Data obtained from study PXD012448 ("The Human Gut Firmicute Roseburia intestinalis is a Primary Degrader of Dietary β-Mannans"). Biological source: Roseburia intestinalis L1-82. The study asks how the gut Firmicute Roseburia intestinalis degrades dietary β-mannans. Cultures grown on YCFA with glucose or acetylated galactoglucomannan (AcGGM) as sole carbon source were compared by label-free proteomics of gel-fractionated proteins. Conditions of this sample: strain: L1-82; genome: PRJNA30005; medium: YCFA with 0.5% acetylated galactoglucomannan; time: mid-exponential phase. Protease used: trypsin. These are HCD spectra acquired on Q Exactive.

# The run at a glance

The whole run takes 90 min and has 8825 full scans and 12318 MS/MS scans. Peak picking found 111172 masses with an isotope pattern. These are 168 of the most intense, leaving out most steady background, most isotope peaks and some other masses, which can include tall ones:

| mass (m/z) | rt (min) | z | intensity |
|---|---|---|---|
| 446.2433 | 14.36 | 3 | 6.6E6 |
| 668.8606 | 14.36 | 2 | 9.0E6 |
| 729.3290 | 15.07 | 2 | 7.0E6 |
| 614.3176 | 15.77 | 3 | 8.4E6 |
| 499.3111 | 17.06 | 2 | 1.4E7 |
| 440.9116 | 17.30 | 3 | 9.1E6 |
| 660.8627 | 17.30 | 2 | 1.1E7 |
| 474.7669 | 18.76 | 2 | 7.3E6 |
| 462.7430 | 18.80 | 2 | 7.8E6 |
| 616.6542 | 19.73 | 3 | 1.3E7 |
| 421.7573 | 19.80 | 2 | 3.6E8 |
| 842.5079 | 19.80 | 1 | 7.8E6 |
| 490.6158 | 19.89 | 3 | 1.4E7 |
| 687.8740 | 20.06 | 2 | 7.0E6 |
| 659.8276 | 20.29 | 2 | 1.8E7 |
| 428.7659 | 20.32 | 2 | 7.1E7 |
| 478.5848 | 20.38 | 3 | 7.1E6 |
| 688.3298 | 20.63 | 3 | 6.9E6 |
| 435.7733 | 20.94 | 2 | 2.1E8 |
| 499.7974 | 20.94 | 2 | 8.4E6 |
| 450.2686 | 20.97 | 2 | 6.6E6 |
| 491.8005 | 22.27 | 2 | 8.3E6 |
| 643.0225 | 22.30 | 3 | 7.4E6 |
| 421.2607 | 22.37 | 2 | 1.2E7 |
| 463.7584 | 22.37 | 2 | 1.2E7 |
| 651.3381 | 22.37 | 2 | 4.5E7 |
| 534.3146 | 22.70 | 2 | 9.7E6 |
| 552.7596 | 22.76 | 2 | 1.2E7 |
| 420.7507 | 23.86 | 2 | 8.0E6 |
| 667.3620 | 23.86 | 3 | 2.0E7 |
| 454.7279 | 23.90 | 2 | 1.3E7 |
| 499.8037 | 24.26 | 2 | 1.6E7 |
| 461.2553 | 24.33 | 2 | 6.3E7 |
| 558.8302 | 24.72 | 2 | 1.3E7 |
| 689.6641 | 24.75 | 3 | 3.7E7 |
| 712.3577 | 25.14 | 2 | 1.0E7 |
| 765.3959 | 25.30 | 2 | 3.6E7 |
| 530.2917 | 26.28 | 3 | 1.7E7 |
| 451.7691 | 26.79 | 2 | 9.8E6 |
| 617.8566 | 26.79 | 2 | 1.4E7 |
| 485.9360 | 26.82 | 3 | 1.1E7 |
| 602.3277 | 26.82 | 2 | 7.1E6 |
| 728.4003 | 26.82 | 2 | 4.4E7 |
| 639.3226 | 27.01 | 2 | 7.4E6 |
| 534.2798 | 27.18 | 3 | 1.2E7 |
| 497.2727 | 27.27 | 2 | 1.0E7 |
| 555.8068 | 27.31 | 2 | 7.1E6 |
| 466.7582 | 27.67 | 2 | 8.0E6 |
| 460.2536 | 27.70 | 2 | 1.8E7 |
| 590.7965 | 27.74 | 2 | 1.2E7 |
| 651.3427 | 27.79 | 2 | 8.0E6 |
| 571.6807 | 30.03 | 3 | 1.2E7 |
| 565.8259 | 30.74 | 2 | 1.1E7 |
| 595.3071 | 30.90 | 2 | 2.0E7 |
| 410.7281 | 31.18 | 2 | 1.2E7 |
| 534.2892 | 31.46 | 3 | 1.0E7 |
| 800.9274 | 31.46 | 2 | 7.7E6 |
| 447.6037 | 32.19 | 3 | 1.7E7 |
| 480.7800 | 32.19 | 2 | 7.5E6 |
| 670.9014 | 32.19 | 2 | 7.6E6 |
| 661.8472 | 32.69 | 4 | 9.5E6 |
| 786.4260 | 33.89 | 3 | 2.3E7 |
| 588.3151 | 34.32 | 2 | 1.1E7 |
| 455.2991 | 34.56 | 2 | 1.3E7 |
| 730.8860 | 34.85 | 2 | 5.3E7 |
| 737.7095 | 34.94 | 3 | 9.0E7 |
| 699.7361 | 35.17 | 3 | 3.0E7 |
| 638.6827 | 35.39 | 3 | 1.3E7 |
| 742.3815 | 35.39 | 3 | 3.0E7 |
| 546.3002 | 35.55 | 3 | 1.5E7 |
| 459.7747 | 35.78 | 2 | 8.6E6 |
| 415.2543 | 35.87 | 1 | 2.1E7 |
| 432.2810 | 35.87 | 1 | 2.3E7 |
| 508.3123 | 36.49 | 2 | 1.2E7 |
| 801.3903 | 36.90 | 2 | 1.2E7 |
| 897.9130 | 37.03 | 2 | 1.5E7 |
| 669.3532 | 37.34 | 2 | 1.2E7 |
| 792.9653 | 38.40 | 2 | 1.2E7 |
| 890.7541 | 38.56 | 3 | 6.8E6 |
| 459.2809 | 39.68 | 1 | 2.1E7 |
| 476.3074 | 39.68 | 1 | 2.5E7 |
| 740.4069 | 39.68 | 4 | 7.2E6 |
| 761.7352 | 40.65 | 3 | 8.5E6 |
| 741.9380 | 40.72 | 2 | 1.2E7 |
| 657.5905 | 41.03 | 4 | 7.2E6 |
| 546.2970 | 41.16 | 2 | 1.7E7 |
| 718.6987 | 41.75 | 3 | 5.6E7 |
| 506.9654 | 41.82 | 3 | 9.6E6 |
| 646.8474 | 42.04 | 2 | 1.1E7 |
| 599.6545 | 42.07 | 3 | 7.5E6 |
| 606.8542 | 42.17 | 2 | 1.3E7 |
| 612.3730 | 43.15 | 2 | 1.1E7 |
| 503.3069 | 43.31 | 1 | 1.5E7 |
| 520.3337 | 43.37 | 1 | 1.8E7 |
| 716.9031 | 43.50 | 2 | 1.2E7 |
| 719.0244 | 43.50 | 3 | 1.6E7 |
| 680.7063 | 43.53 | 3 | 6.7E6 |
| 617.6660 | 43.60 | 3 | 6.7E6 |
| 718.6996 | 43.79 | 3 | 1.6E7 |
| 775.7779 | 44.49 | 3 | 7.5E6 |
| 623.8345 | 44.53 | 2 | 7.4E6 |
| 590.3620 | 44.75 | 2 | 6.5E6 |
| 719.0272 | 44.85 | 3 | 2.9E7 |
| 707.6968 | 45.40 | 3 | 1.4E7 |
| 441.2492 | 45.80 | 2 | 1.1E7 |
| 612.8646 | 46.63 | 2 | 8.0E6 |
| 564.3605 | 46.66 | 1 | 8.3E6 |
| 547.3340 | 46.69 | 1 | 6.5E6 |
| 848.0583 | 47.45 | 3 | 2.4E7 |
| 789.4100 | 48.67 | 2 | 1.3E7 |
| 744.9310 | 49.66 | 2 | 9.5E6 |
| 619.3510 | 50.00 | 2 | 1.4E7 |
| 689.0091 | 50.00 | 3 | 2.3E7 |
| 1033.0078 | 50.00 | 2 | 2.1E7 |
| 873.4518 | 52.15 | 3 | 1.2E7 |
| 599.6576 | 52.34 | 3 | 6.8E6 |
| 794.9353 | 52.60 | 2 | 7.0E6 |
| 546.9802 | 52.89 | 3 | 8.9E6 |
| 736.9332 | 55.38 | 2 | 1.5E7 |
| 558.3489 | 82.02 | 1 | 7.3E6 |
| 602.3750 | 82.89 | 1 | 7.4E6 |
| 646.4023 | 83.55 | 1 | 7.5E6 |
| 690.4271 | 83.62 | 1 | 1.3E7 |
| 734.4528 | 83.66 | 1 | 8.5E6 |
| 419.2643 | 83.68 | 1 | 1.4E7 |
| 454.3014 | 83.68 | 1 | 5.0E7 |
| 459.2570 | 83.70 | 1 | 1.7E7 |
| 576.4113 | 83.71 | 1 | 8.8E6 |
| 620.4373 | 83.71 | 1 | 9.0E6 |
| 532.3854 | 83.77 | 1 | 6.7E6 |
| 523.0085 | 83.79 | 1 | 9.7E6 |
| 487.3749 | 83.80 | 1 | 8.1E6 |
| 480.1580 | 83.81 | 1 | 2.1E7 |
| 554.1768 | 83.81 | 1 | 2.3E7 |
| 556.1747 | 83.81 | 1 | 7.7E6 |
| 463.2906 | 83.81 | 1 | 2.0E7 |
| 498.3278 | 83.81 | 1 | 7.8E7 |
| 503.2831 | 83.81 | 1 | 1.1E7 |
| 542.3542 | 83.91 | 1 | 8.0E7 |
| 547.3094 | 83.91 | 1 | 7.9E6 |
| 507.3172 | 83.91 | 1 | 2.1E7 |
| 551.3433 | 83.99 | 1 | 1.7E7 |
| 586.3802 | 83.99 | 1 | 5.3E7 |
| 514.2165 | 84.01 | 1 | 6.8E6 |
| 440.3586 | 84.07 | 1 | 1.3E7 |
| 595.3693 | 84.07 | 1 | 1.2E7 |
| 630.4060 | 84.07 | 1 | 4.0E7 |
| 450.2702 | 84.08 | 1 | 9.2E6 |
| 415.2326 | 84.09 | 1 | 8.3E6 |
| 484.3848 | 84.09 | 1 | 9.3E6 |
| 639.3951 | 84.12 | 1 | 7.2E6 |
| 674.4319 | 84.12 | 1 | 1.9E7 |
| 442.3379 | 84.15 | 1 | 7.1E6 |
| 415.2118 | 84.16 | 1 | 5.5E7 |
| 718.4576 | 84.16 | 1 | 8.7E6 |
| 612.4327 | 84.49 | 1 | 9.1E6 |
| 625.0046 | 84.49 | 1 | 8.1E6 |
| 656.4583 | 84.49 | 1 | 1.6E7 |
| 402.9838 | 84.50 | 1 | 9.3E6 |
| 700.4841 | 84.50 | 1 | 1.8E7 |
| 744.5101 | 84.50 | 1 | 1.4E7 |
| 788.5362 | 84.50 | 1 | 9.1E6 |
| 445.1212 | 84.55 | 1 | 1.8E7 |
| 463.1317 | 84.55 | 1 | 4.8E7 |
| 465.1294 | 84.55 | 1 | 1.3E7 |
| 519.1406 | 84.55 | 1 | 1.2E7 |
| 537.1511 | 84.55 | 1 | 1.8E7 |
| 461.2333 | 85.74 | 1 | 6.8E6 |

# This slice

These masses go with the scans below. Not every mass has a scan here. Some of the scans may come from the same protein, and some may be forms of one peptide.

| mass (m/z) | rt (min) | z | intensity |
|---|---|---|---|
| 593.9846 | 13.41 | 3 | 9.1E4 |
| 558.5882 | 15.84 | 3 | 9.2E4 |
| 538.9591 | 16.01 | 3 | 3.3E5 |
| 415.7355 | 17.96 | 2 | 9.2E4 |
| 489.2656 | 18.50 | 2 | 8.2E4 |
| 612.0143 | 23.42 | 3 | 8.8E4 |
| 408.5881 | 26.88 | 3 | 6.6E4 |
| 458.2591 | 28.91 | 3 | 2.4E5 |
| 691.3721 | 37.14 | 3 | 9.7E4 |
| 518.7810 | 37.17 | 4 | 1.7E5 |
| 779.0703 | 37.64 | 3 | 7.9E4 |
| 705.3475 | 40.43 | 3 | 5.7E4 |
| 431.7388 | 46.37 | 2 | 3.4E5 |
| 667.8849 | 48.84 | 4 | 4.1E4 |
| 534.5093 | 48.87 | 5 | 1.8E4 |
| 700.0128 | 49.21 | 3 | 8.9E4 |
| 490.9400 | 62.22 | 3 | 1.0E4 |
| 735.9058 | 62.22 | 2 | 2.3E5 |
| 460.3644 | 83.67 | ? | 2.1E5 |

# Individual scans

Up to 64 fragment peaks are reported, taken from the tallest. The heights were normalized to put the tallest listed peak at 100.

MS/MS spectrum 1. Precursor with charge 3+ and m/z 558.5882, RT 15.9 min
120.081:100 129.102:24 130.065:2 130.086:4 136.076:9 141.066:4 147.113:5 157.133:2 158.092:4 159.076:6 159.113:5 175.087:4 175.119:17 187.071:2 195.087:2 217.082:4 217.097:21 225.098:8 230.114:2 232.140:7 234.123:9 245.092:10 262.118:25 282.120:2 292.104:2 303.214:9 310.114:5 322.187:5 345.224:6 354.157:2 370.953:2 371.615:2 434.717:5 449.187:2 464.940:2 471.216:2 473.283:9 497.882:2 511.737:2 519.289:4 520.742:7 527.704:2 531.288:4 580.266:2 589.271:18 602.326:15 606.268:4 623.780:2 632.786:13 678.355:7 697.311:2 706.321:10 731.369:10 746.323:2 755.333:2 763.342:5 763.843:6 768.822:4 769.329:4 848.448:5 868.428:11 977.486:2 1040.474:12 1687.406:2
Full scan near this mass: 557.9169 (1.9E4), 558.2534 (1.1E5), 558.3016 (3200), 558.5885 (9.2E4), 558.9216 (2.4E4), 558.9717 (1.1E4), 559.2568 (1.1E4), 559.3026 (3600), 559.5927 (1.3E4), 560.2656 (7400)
Labelled peaks: y1 at 175.12, y2 at 232.14, y3 at 345.22, y4 at 473.28, y5 at 602.33, y6 at 731.37, y7 at 868.43, y7++ at 434.72, y9 at 1040.47, y9++ at 520.74, y10++ at 589.27, y11++ at 632.79, y12++ at 706.32, y12+++ at 471.22, y13++ at 763.34, b2 at 262.12, y1-NH3 at 158.09, y9-H2O++ at 511.74, y10-H2O++ at 580.27, y11-H2O++ at 623.78, y12-H2O++ at 697.31, b2-NH3 at 245.09, b9-NH3++ at 527.70, a2 at 234.12, HG internal at 195.09, SH internal at 225.10, SHG internal at 282.12, HGD internal at 310.11, imm. F at 120.08, y13++ iso1 at 763.84
Proposed peptides: {"FNFSHGDHEEQLGR picked at isotope +1": "99%"}

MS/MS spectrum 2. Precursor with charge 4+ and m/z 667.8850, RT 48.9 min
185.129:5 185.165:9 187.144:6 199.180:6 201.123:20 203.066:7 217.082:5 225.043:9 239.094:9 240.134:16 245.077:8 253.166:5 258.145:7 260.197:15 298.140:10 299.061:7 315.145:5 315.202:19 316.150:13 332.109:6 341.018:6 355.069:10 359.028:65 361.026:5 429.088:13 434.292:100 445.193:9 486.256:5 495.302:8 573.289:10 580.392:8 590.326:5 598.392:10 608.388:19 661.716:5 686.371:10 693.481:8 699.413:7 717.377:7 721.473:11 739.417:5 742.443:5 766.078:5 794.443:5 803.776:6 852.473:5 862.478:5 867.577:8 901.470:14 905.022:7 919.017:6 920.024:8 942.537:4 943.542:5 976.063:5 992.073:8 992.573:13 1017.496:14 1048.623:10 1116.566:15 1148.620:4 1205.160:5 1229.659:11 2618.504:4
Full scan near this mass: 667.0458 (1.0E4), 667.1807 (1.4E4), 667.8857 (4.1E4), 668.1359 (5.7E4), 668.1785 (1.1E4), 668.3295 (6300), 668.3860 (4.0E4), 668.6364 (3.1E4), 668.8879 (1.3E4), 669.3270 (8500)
Labelled peaks: y2 at 260.20, y3++ at 187.14, y6 at 598.39, y8 at 867.58, y8++ at 434.29, y16++ at 942.54, y17++ at 992.07, y17+++ at 661.72, y18++ at 1048.62, y18+++ at 699.41, y22+++ at 852.47, b2 at 201.12, b3 at 316.15, b4 at 445.19, b5 at 573.29, b6 at 686.37, b15++ at 901.47, b20++ at 1148.62, b20+++ at 766.08, b21++ at 1205.16, b21+++ at 803.78, b3-H2O at 298.14, SD internal at 203.07, DE-CO internal at 217.08, EK-H2O internal at 240.13, DE internal at 245.08, EK internal at 258.15, SDE internal at 332.11, DEKL internal at 486.26, y17++ iso1 at 992.57
Proposed peptides: {"LSDEKLVEIIRENFDLRPAGIIK": "99%"}

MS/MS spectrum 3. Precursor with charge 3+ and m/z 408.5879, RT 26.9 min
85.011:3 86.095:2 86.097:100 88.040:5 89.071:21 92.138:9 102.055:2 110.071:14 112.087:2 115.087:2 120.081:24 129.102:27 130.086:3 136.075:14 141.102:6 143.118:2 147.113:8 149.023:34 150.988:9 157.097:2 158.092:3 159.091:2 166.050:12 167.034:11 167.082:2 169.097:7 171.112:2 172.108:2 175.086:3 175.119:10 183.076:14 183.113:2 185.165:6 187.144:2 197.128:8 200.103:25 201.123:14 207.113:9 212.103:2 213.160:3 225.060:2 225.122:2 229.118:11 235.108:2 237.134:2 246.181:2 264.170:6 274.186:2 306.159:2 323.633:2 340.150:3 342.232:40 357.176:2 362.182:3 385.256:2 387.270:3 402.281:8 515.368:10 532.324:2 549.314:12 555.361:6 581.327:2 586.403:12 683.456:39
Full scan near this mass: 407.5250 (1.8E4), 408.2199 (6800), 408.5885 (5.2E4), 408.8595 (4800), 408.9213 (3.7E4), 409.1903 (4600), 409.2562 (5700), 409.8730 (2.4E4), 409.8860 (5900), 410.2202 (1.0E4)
Labelled peaks: y1 at 147.11, y3 at 402.28, y4 at 515.37, y5 at 586.40, y6 at 683.46, y6++ at 342.23, b2 at 200.10, y1-H2O at 129.10, y1-NH3 at 130.09, y3-NH3 at 385.26, b2-NH3 at 183.08, a2 at 172.11, PA-CO internal at 141.10, PA internal at 169.10, IV-CO internal at 185.17, LD-CO internal at 201.12, IV internal at 213.16, LD internal at 229.12, QLD internal at 357.18, imm. L/I at 86.10, imm. D at 88.04, imm. R-NH3 at 112.09
Proposed peptides: {"AQLDIPAIVRK": "99%"}

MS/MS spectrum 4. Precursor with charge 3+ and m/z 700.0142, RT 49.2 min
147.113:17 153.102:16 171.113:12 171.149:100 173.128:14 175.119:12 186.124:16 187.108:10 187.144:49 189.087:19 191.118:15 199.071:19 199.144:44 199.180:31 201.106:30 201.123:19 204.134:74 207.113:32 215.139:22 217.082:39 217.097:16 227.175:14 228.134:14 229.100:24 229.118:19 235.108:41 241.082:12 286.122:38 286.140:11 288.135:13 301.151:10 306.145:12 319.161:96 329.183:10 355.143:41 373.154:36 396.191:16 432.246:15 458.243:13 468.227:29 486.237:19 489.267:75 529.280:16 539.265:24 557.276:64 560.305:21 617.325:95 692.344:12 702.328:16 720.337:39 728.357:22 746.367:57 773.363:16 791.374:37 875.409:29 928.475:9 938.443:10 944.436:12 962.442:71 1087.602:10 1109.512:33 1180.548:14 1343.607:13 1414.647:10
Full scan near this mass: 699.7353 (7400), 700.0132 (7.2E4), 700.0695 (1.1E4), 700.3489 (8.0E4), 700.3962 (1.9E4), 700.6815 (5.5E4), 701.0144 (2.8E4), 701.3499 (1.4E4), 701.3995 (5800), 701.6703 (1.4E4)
Labelled peaks: y1 at 147.11, y2 at 204.13, y3 at 319.16, y4 at 432.25, y5 at 489.27, y6 at 560.31, y7 at 617.33, y8 at 746.37, y9 at 875.41, y10 at 962.44, y11 at 1109.51, y12 at 1180.55, y13 at 1343.61, y14 at 1414.65, b2 at 199.14, y2-H2O at 186.12, y2-NH3 at 187.11, y3-H2O at 301.15, y8-H2O at 728.36, y10-H2O at 944.44, y16-NH3++ at 791.37, a2 at 171.15, GI internal at 171.11, SE-CO internal at 189.09, SE-H2O internal at 199.07, ID-CO internal at 201.12, AY-CO internal at 207.11, SE internal at 217.08, ID internal at 229.12, AY internal at 235.11, GID internal at 286.14, AYA internal at 306.15, PM(ox)GA internal at 373.15, PM(ox)GAI internal at 486.24, PM(ox)GAIA internal at 557.28
Proposed peptides: {"VVPM(ox)GAIAYAFSEEGAGIDGK": "75%", "VVPMGSIAYAFSEEGAGIDGK": "15%"}
The fragments do not clearly separate these candidates.

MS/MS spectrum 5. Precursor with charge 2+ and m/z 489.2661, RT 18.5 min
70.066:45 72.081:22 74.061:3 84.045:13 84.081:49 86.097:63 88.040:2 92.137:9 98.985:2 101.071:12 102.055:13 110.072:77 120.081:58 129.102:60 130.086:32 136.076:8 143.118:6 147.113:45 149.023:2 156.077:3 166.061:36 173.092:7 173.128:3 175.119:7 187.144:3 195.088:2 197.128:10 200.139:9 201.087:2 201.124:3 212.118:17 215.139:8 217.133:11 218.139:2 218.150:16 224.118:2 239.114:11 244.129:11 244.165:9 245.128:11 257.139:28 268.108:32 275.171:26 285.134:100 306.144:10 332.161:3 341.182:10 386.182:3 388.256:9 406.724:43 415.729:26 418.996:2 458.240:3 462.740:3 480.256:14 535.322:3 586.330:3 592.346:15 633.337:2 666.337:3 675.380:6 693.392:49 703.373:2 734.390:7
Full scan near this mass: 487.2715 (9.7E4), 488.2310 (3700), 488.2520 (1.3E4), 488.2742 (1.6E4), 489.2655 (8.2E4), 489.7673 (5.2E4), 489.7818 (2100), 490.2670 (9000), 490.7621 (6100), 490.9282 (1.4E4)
Labelled peaks: y1 at 147.11, y2 at 218.15, y3 at 275.17, y4 at 388.26, y5 at 535.32, y6 at 592.35, y7 at 693.39, y8++ at 415.73, b2 at 285.13, b3 at 386.18, y1-H2O at 129.10, y1-NH3 at 130.09, y2-H2O at 200.14, y2-NH3 at 201.12, y7-H2O at 675.38, y8-H2O++ at 406.72, a2 at 257.14, p-H2O++ at 480.26, HT internal at 239.11, TGF internal at 306.14, imm. T at 74.06, imm. K-NH3 at 84.08, imm. L/I at 86.10, imm. H at 110.07, imm. F at 120.08
Proposed peptides: {"FHTGFLGAK": "99%"}

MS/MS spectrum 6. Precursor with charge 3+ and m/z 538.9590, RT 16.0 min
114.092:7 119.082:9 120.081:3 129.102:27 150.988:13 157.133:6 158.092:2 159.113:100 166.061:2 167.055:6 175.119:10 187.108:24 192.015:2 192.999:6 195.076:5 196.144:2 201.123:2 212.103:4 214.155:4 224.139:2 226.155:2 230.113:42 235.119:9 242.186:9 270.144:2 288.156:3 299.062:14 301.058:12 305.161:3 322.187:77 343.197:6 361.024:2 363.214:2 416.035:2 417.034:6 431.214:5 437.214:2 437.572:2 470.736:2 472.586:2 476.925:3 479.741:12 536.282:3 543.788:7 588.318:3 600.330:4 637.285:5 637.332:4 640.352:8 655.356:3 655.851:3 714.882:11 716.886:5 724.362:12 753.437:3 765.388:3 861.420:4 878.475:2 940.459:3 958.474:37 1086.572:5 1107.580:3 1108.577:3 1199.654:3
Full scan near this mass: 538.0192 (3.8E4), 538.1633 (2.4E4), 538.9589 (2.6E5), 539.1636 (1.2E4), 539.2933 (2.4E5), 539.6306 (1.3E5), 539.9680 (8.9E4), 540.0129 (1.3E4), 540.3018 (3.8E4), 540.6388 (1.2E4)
Labelled peaks: none made
Proposed peptides: unidentified

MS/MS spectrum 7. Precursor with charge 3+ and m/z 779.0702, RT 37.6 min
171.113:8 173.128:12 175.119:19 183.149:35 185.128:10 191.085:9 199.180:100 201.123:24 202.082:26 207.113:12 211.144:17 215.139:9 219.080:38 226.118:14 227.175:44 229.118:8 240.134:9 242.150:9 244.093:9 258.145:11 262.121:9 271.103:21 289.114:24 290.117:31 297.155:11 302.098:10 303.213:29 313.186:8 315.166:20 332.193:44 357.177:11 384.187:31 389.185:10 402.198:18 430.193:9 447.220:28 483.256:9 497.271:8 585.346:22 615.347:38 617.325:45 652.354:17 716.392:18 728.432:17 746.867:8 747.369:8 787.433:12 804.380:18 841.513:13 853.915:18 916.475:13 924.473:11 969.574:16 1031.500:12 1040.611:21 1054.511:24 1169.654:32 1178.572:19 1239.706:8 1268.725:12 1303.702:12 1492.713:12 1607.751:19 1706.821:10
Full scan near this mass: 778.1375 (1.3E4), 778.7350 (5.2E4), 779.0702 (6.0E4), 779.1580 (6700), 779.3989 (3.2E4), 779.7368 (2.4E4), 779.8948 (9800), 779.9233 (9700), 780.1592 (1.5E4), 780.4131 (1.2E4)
Labelled peaks: y3 at 332.19, y4 at 447.22, y6 at 617.33, y7 at 716.39, y8 at 787.43, y9 at 916.48, y10 at 1031.50, y11 at 1178.57, y14++ at 746.87, y15 at 1607.75, y15++ at 804.38, y16 at 1706.82, y16++ at 853.92, y20++ at 1054.51, b2 at 227.18, b12++ at 652.35, y2-NH3 at 258.15, y3-NH3 at 315.17, y4-NH3 at 430.19, b5-H2O at 497.27, a2 at 199.18, AV internal at 171.11, LS-CO internal at 173.13, LS internal at 201.12, SN internal at 202.08, ID internal at 229.12, SNS-H2O internal at 271.10, SNS internal at 289.11, N(deam)GE internal at 302.10, EAVG internal at 357.18, LSNS internal at 402.20, y14++ iso1 at 747.37
Proposed peptides: {"ILSNSIVN(deam)GEKFDEAVGIDGQK picked at isotope +1": "90%"}

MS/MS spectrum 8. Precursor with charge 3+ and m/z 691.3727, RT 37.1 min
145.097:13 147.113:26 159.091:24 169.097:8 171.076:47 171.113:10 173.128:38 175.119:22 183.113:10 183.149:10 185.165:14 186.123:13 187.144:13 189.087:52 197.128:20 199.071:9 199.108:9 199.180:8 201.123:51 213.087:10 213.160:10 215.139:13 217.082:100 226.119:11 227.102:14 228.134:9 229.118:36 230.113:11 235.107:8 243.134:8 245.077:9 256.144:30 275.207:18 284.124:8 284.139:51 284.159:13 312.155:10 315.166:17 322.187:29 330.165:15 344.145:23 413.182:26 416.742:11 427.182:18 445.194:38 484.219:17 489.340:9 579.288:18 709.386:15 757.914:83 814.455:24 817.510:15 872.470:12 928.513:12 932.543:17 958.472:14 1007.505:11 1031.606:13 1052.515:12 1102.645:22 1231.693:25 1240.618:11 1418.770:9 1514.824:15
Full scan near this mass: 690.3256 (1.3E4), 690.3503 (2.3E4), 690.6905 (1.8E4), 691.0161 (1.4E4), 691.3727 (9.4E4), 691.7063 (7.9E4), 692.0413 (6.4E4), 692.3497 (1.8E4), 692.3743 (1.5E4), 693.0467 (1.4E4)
Labelled peaks: y1 at 147.11, y2 at 275.21, y4 at 489.34, y7 at 817.51, y8 at 932.54, y9 at 1031.61, y10 at 1102.65, y11 at 1231.69, y12++ at 709.39, y13 at 1514.82, y13++ at 757.91, y14++ at 814.46, y16++ at 928.51, b2 at 217.08, b3 at 330.17, b4 at 445.19, b2-H2O at 199.07, b3-H2O at 312.16, b4-H2O at 427.18, a2 at 189.09, AV internal at 171.11, TL-CO internal at 187.14, TL-H2O internal at 197.13, DL-CO internal at 201.12, TL internal at 215.14, DL internal at 229.12, PW-CO internal at 256.14, PW internal at 284.14, DKA internal at 315.17, DLD internal at 344.15, PWE internal at 413.18, PWEA internal at 484.22, imm. W at 159.09
Proposed peptides: {"TDLDLPWEAVDKAETLKK": "99%"}

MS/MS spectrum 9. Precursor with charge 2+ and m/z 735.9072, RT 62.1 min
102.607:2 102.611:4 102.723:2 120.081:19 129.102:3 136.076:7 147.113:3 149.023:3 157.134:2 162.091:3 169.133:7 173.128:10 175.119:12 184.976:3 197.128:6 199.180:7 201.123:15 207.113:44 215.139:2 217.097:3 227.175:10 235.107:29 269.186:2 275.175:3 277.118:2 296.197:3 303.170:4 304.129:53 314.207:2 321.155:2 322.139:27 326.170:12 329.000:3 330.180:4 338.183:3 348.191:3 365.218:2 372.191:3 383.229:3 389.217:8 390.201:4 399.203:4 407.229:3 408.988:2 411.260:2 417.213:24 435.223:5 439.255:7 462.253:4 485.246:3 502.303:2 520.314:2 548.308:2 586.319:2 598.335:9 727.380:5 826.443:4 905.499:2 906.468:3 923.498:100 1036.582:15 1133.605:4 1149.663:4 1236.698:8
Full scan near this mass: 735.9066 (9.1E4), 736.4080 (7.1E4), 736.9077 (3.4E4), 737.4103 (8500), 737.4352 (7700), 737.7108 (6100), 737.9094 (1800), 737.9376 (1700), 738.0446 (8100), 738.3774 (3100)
Labelled peaks: y1 at 175.12, y2 at 338.18, y3 at 485.25, y4 at 598.34, y5 at 727.38, y6 at 826.44, y7 at 923.50, y7++ at 462.25, y8 at 1036.58, y9 at 1149.66, y10 at 1236.70, b2 at 235.11, b3 at 322.14, b4 at 435.22, b5 at 548.31, y2-NH3 at 321.16, y7-NH3 at 906.47, b2-H2O at 217.10, b3-H2O at 304.13, b4-H2O at 417.21, a2 at 207.11, a4 at 407.23, a5 at 520.31, PV-CO internal at 169.13, SL-CO internal at 173.13, PV internal at 197.13, LL-CO internal at 199.18, SL internal at 201.12, LL internal at 227.18, SLL-H2O internal at 296.20, SLL internal at 314.21, PVE internal at 326.17, FSL-H2O internal at 330.18, FSL internal at 348.19, EIF-H2O internal at 372.19, EIF internal at 390.20, SLLP internal at 411.26, LPVE internal at 439.26, PVEIF internal at 586.32, imm. F at 120.08, imm. Y at 136.08
Proposed peptides: {"SFSLLPVEIFYR": "99%"}

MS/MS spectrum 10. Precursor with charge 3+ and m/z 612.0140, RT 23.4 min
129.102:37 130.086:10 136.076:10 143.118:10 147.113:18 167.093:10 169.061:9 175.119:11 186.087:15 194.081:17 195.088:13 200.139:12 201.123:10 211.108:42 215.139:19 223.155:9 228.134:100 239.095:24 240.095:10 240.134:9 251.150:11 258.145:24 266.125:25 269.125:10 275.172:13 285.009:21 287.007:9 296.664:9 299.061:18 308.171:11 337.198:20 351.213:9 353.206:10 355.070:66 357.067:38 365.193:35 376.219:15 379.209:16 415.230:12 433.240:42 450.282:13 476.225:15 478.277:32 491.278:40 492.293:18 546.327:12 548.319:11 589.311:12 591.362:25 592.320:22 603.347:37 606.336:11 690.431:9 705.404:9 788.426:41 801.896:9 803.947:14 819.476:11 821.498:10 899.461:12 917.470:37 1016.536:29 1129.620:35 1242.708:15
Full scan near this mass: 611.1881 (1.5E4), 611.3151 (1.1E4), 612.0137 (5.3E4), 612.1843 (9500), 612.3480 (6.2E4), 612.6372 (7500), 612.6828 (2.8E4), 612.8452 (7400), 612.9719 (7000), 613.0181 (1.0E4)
Labelled peaks: y1 at 147.11, y2 at 275.17, y3 at 376.22, y4 at 433.24, y5 at 546.33, y6 at 603.35, y8 at 788.43, y9 at 917.47, y10 at 1016.54, y11 at 1129.62, y12 at 1242.71, y16++ at 803.95, b2 at 228.13, b6 at 592.32, b6++ at 296.66, b7 at 705.40, b7++ at 353.21, y1-H2O at 129.10, y1-NH3 at 130.09, y2-NH3 at 258.15, y4-H2O at 415.23, y9-H2O at 899.46, b2-NH3 at 211.11, a2 at 200.14, p-NH3+++ at 606.34, GH-CO internal at 167.09, GQ internal at 186.09, GH internal at 195.09, HI-CO internal at 223.16, HI internal at 251.15, AGH internal at 266.13, GHI internal at 308.17, VAGH internal at 365.19, AGHI internal at 379.21
Proposed peptides: {"VQVAGHILVEGQGIGTQK": "99%"}

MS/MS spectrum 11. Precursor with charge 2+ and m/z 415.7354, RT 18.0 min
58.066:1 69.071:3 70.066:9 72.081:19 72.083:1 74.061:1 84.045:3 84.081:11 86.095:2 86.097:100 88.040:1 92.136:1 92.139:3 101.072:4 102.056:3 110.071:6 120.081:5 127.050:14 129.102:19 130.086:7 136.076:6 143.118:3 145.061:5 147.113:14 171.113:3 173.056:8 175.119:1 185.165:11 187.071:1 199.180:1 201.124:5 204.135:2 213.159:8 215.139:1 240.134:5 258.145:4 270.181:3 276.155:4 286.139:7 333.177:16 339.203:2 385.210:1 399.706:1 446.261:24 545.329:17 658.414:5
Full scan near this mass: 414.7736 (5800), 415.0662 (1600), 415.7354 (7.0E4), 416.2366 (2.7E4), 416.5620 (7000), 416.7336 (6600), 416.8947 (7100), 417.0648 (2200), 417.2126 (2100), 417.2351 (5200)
Labelled peaks: y1 at 147.11, y2 at 276.16, y3 at 333.18, y4 at 446.26, y5 at 545.33, y6 at 658.41, b2 at 173.06, b3 at 286.14, b4 at 385.21, y1-H2O at 129.10, y1-NH3 at 130.09, a2 at 145.06, a3 at 258.15, LG-CO internal at 143.12, LG internal at 171.11, IV-CO internal at 185.17, GE internal at 187.07, IV internal at 213.16, VLG internal at 270.18, imm. V at 72.08, imm. E-H2O at 84.05, imm. K-NH3 at 84.08, imm. L/I at 86.10, imm. D at 88.04, imm. E at 102.06
Proposed peptides: {"GDIVLGEK": "99%"}

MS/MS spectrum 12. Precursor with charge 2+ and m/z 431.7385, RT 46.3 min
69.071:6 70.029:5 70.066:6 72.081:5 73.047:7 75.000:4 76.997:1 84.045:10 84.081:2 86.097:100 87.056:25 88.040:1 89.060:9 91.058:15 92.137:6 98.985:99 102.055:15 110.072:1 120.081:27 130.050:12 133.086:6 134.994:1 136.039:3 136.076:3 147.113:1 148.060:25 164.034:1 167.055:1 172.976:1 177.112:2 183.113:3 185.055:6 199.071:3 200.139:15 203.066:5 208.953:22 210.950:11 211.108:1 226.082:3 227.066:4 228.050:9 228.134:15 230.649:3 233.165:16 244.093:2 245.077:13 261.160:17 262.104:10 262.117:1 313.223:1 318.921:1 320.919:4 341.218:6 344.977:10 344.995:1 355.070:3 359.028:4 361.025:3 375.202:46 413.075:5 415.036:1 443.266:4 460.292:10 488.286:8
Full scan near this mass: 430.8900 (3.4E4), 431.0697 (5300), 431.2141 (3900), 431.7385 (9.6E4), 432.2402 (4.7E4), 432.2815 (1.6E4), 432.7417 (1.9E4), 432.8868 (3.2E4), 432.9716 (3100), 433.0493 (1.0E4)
Labelled peaks: y1 at 148.06, y2 at 262.10, b2 at 261.16, b3 at 375.20, b4 at 488.29, y1-H2O at 130.05, y2-H2O at 244.09, y2-NH3 at 245.08, a2 at 233.17, a4 at 460.29, LN-CO internal at 200.14, LN internal at 228.13, LNI internal at 341.22, imm. E-H2O at 84.05, imm. L/I at 86.10, imm. N at 87.06, imm. E at 102.06, imm. F at 120.08
Proposed peptides: {"FLNIINE": "45%", "FLNILNE": "45%"}
Mass alone cannot separate the I and L versions.

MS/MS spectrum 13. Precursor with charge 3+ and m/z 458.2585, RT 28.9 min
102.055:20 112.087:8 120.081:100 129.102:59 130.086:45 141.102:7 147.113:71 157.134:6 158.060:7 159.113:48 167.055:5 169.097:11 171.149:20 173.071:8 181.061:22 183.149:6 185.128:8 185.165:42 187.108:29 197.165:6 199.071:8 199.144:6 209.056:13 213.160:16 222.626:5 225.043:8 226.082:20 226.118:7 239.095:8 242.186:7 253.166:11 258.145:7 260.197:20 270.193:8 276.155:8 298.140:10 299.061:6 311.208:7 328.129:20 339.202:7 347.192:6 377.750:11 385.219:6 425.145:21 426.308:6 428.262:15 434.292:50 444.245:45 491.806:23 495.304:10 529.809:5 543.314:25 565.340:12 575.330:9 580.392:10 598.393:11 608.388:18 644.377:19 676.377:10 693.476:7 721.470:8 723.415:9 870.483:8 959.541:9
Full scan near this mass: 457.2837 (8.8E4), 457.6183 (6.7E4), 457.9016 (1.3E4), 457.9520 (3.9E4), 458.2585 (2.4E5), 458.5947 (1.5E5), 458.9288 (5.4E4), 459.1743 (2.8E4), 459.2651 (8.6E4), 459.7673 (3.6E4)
Compared with scan 2, the neutral mass is about 1295.76 Da lighter. Shared peaks include scan 2's y2, y6 and y8++.
Labelled peaks: y1 at 147.11, y2 at 260.20, y6 at 598.39, y7++ at 377.75, y8++ at 434.29, y9++ at 491.81, y10++ at 565.34, y1-H2O at 129.10, y1-NH3 at 130.09, y2-H2O at 242.19, b2-H2O at 226.08, a1 at 102.06, PAG internal at 226.12, PAGI internal at 339.20, DLR internal at 385.22, imm. R-NH3 at 112.09, imm. F at 120.08
Proposed peptides: {"ENFDLRPAGIIK": "99%"}

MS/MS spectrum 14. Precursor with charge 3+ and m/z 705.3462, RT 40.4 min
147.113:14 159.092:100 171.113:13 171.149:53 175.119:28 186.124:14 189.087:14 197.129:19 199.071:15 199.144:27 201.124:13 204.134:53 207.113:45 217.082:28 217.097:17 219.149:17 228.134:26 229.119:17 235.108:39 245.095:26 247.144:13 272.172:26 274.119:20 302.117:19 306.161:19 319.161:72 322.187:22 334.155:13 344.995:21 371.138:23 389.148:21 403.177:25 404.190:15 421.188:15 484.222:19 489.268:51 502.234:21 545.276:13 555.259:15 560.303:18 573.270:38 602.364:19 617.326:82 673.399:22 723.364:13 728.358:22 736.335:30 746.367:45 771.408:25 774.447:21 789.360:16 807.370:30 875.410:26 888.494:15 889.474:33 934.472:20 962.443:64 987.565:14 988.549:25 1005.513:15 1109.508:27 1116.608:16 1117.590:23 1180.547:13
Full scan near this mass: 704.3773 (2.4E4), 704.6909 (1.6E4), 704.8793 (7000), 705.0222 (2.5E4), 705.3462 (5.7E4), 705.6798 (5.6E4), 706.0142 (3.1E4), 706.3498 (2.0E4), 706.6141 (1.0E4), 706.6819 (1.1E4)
Labelled peaks: y1 at 147.11, y2 at 204.13, y3 at 319.16, y5 at 489.27, y6 at 560.30, y7 at 617.33, y8 at 746.37, y9 at 875.41, y10 at 962.44, y11 at 1109.51, y11++ at 555.26, y12 at 1180.55, b2 at 199.14, b8 at 771.41, b9 at 934.47, b10 at 1005.51, y2-H2O at 186.12, y8-H2O at 728.36, a2 at 171.15, PM(ox)G internal at 302.12, PM(ox)GS internal at 389.15, PM(ox)GSI internal at 502.23, PM(ox)GSIA internal at 573.27
Proposed peptides: {"VVPM(ox)GSIAYAFSEEGAGIDGK": "99%"}

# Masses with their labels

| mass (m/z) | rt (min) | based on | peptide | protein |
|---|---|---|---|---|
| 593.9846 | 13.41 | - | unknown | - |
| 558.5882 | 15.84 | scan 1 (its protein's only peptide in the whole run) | FNFSHGDHEEQLGR picked at isotope +1 | pyk (rests on one peptide) |
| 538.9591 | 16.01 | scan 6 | unknown | - |
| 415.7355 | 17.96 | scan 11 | GDIVLGEK | mtnN |
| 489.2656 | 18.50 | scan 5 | FHTGFLGAK | mtnN |
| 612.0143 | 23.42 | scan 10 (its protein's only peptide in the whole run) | VQVAGHILVEGQGIGTQK | pyk (rests on one peptide) |
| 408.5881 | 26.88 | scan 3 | AQLDIPAIVRK | metK |
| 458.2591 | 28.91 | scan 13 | ENFDLRPAGIIK | metK |
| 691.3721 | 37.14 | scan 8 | TDLDLPWEAVDKAETLKK | metK |
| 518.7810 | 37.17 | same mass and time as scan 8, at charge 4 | TDLDLPWEAVDKAETLKK | metK |
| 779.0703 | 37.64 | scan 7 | ILSNSIVN(deam)GEKFDEAVGIDGQK picked at isotope +1 | mtnN |
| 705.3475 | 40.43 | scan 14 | VVPM(ox)GSIAYAFSEEGAGIDGK | mtnN |
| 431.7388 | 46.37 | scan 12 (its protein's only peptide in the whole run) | FLNIINE (I or L uncertain) | rpe (rests on one peptide) |
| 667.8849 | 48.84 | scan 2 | LSDEKLVEIIRENFDLRPAGIIK | metK |
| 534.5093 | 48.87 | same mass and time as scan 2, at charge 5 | LSDEKLVEIIRENFDLRPAGIIK | metK |
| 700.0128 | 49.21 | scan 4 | VVPM(ox)GAIAYAFSEEGAGIDGK (uncertain) | - |
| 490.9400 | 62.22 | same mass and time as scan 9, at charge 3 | SFSLLPVEIFYR | mtnN |
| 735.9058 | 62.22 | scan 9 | SFSLLPVEIFYR | mtnN |
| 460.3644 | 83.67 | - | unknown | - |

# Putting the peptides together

- Scans 1 and 10: 2 peptides of Pyruvate kinase (pyk, C7GDZ5). These scans cover residues 34-47 and 482-499 of its 592 residues.
- Scans 2, 3, 8 and 13: 4 peptides of S-adenosylmethionine synthase (metK, C7G8D8). These scans cover residues 79-89, 349-371 and 392-409 of its 411 residues.
- Scans 5, 7, 9, 11 and 14: 5 peptides of 5'-methylthioadenosine/S-adenosylhomocysteine nucleosidase (mtnN, C7GD56). These scans cover residues 42-50, 98-138 and 221-242 of its 255 residues.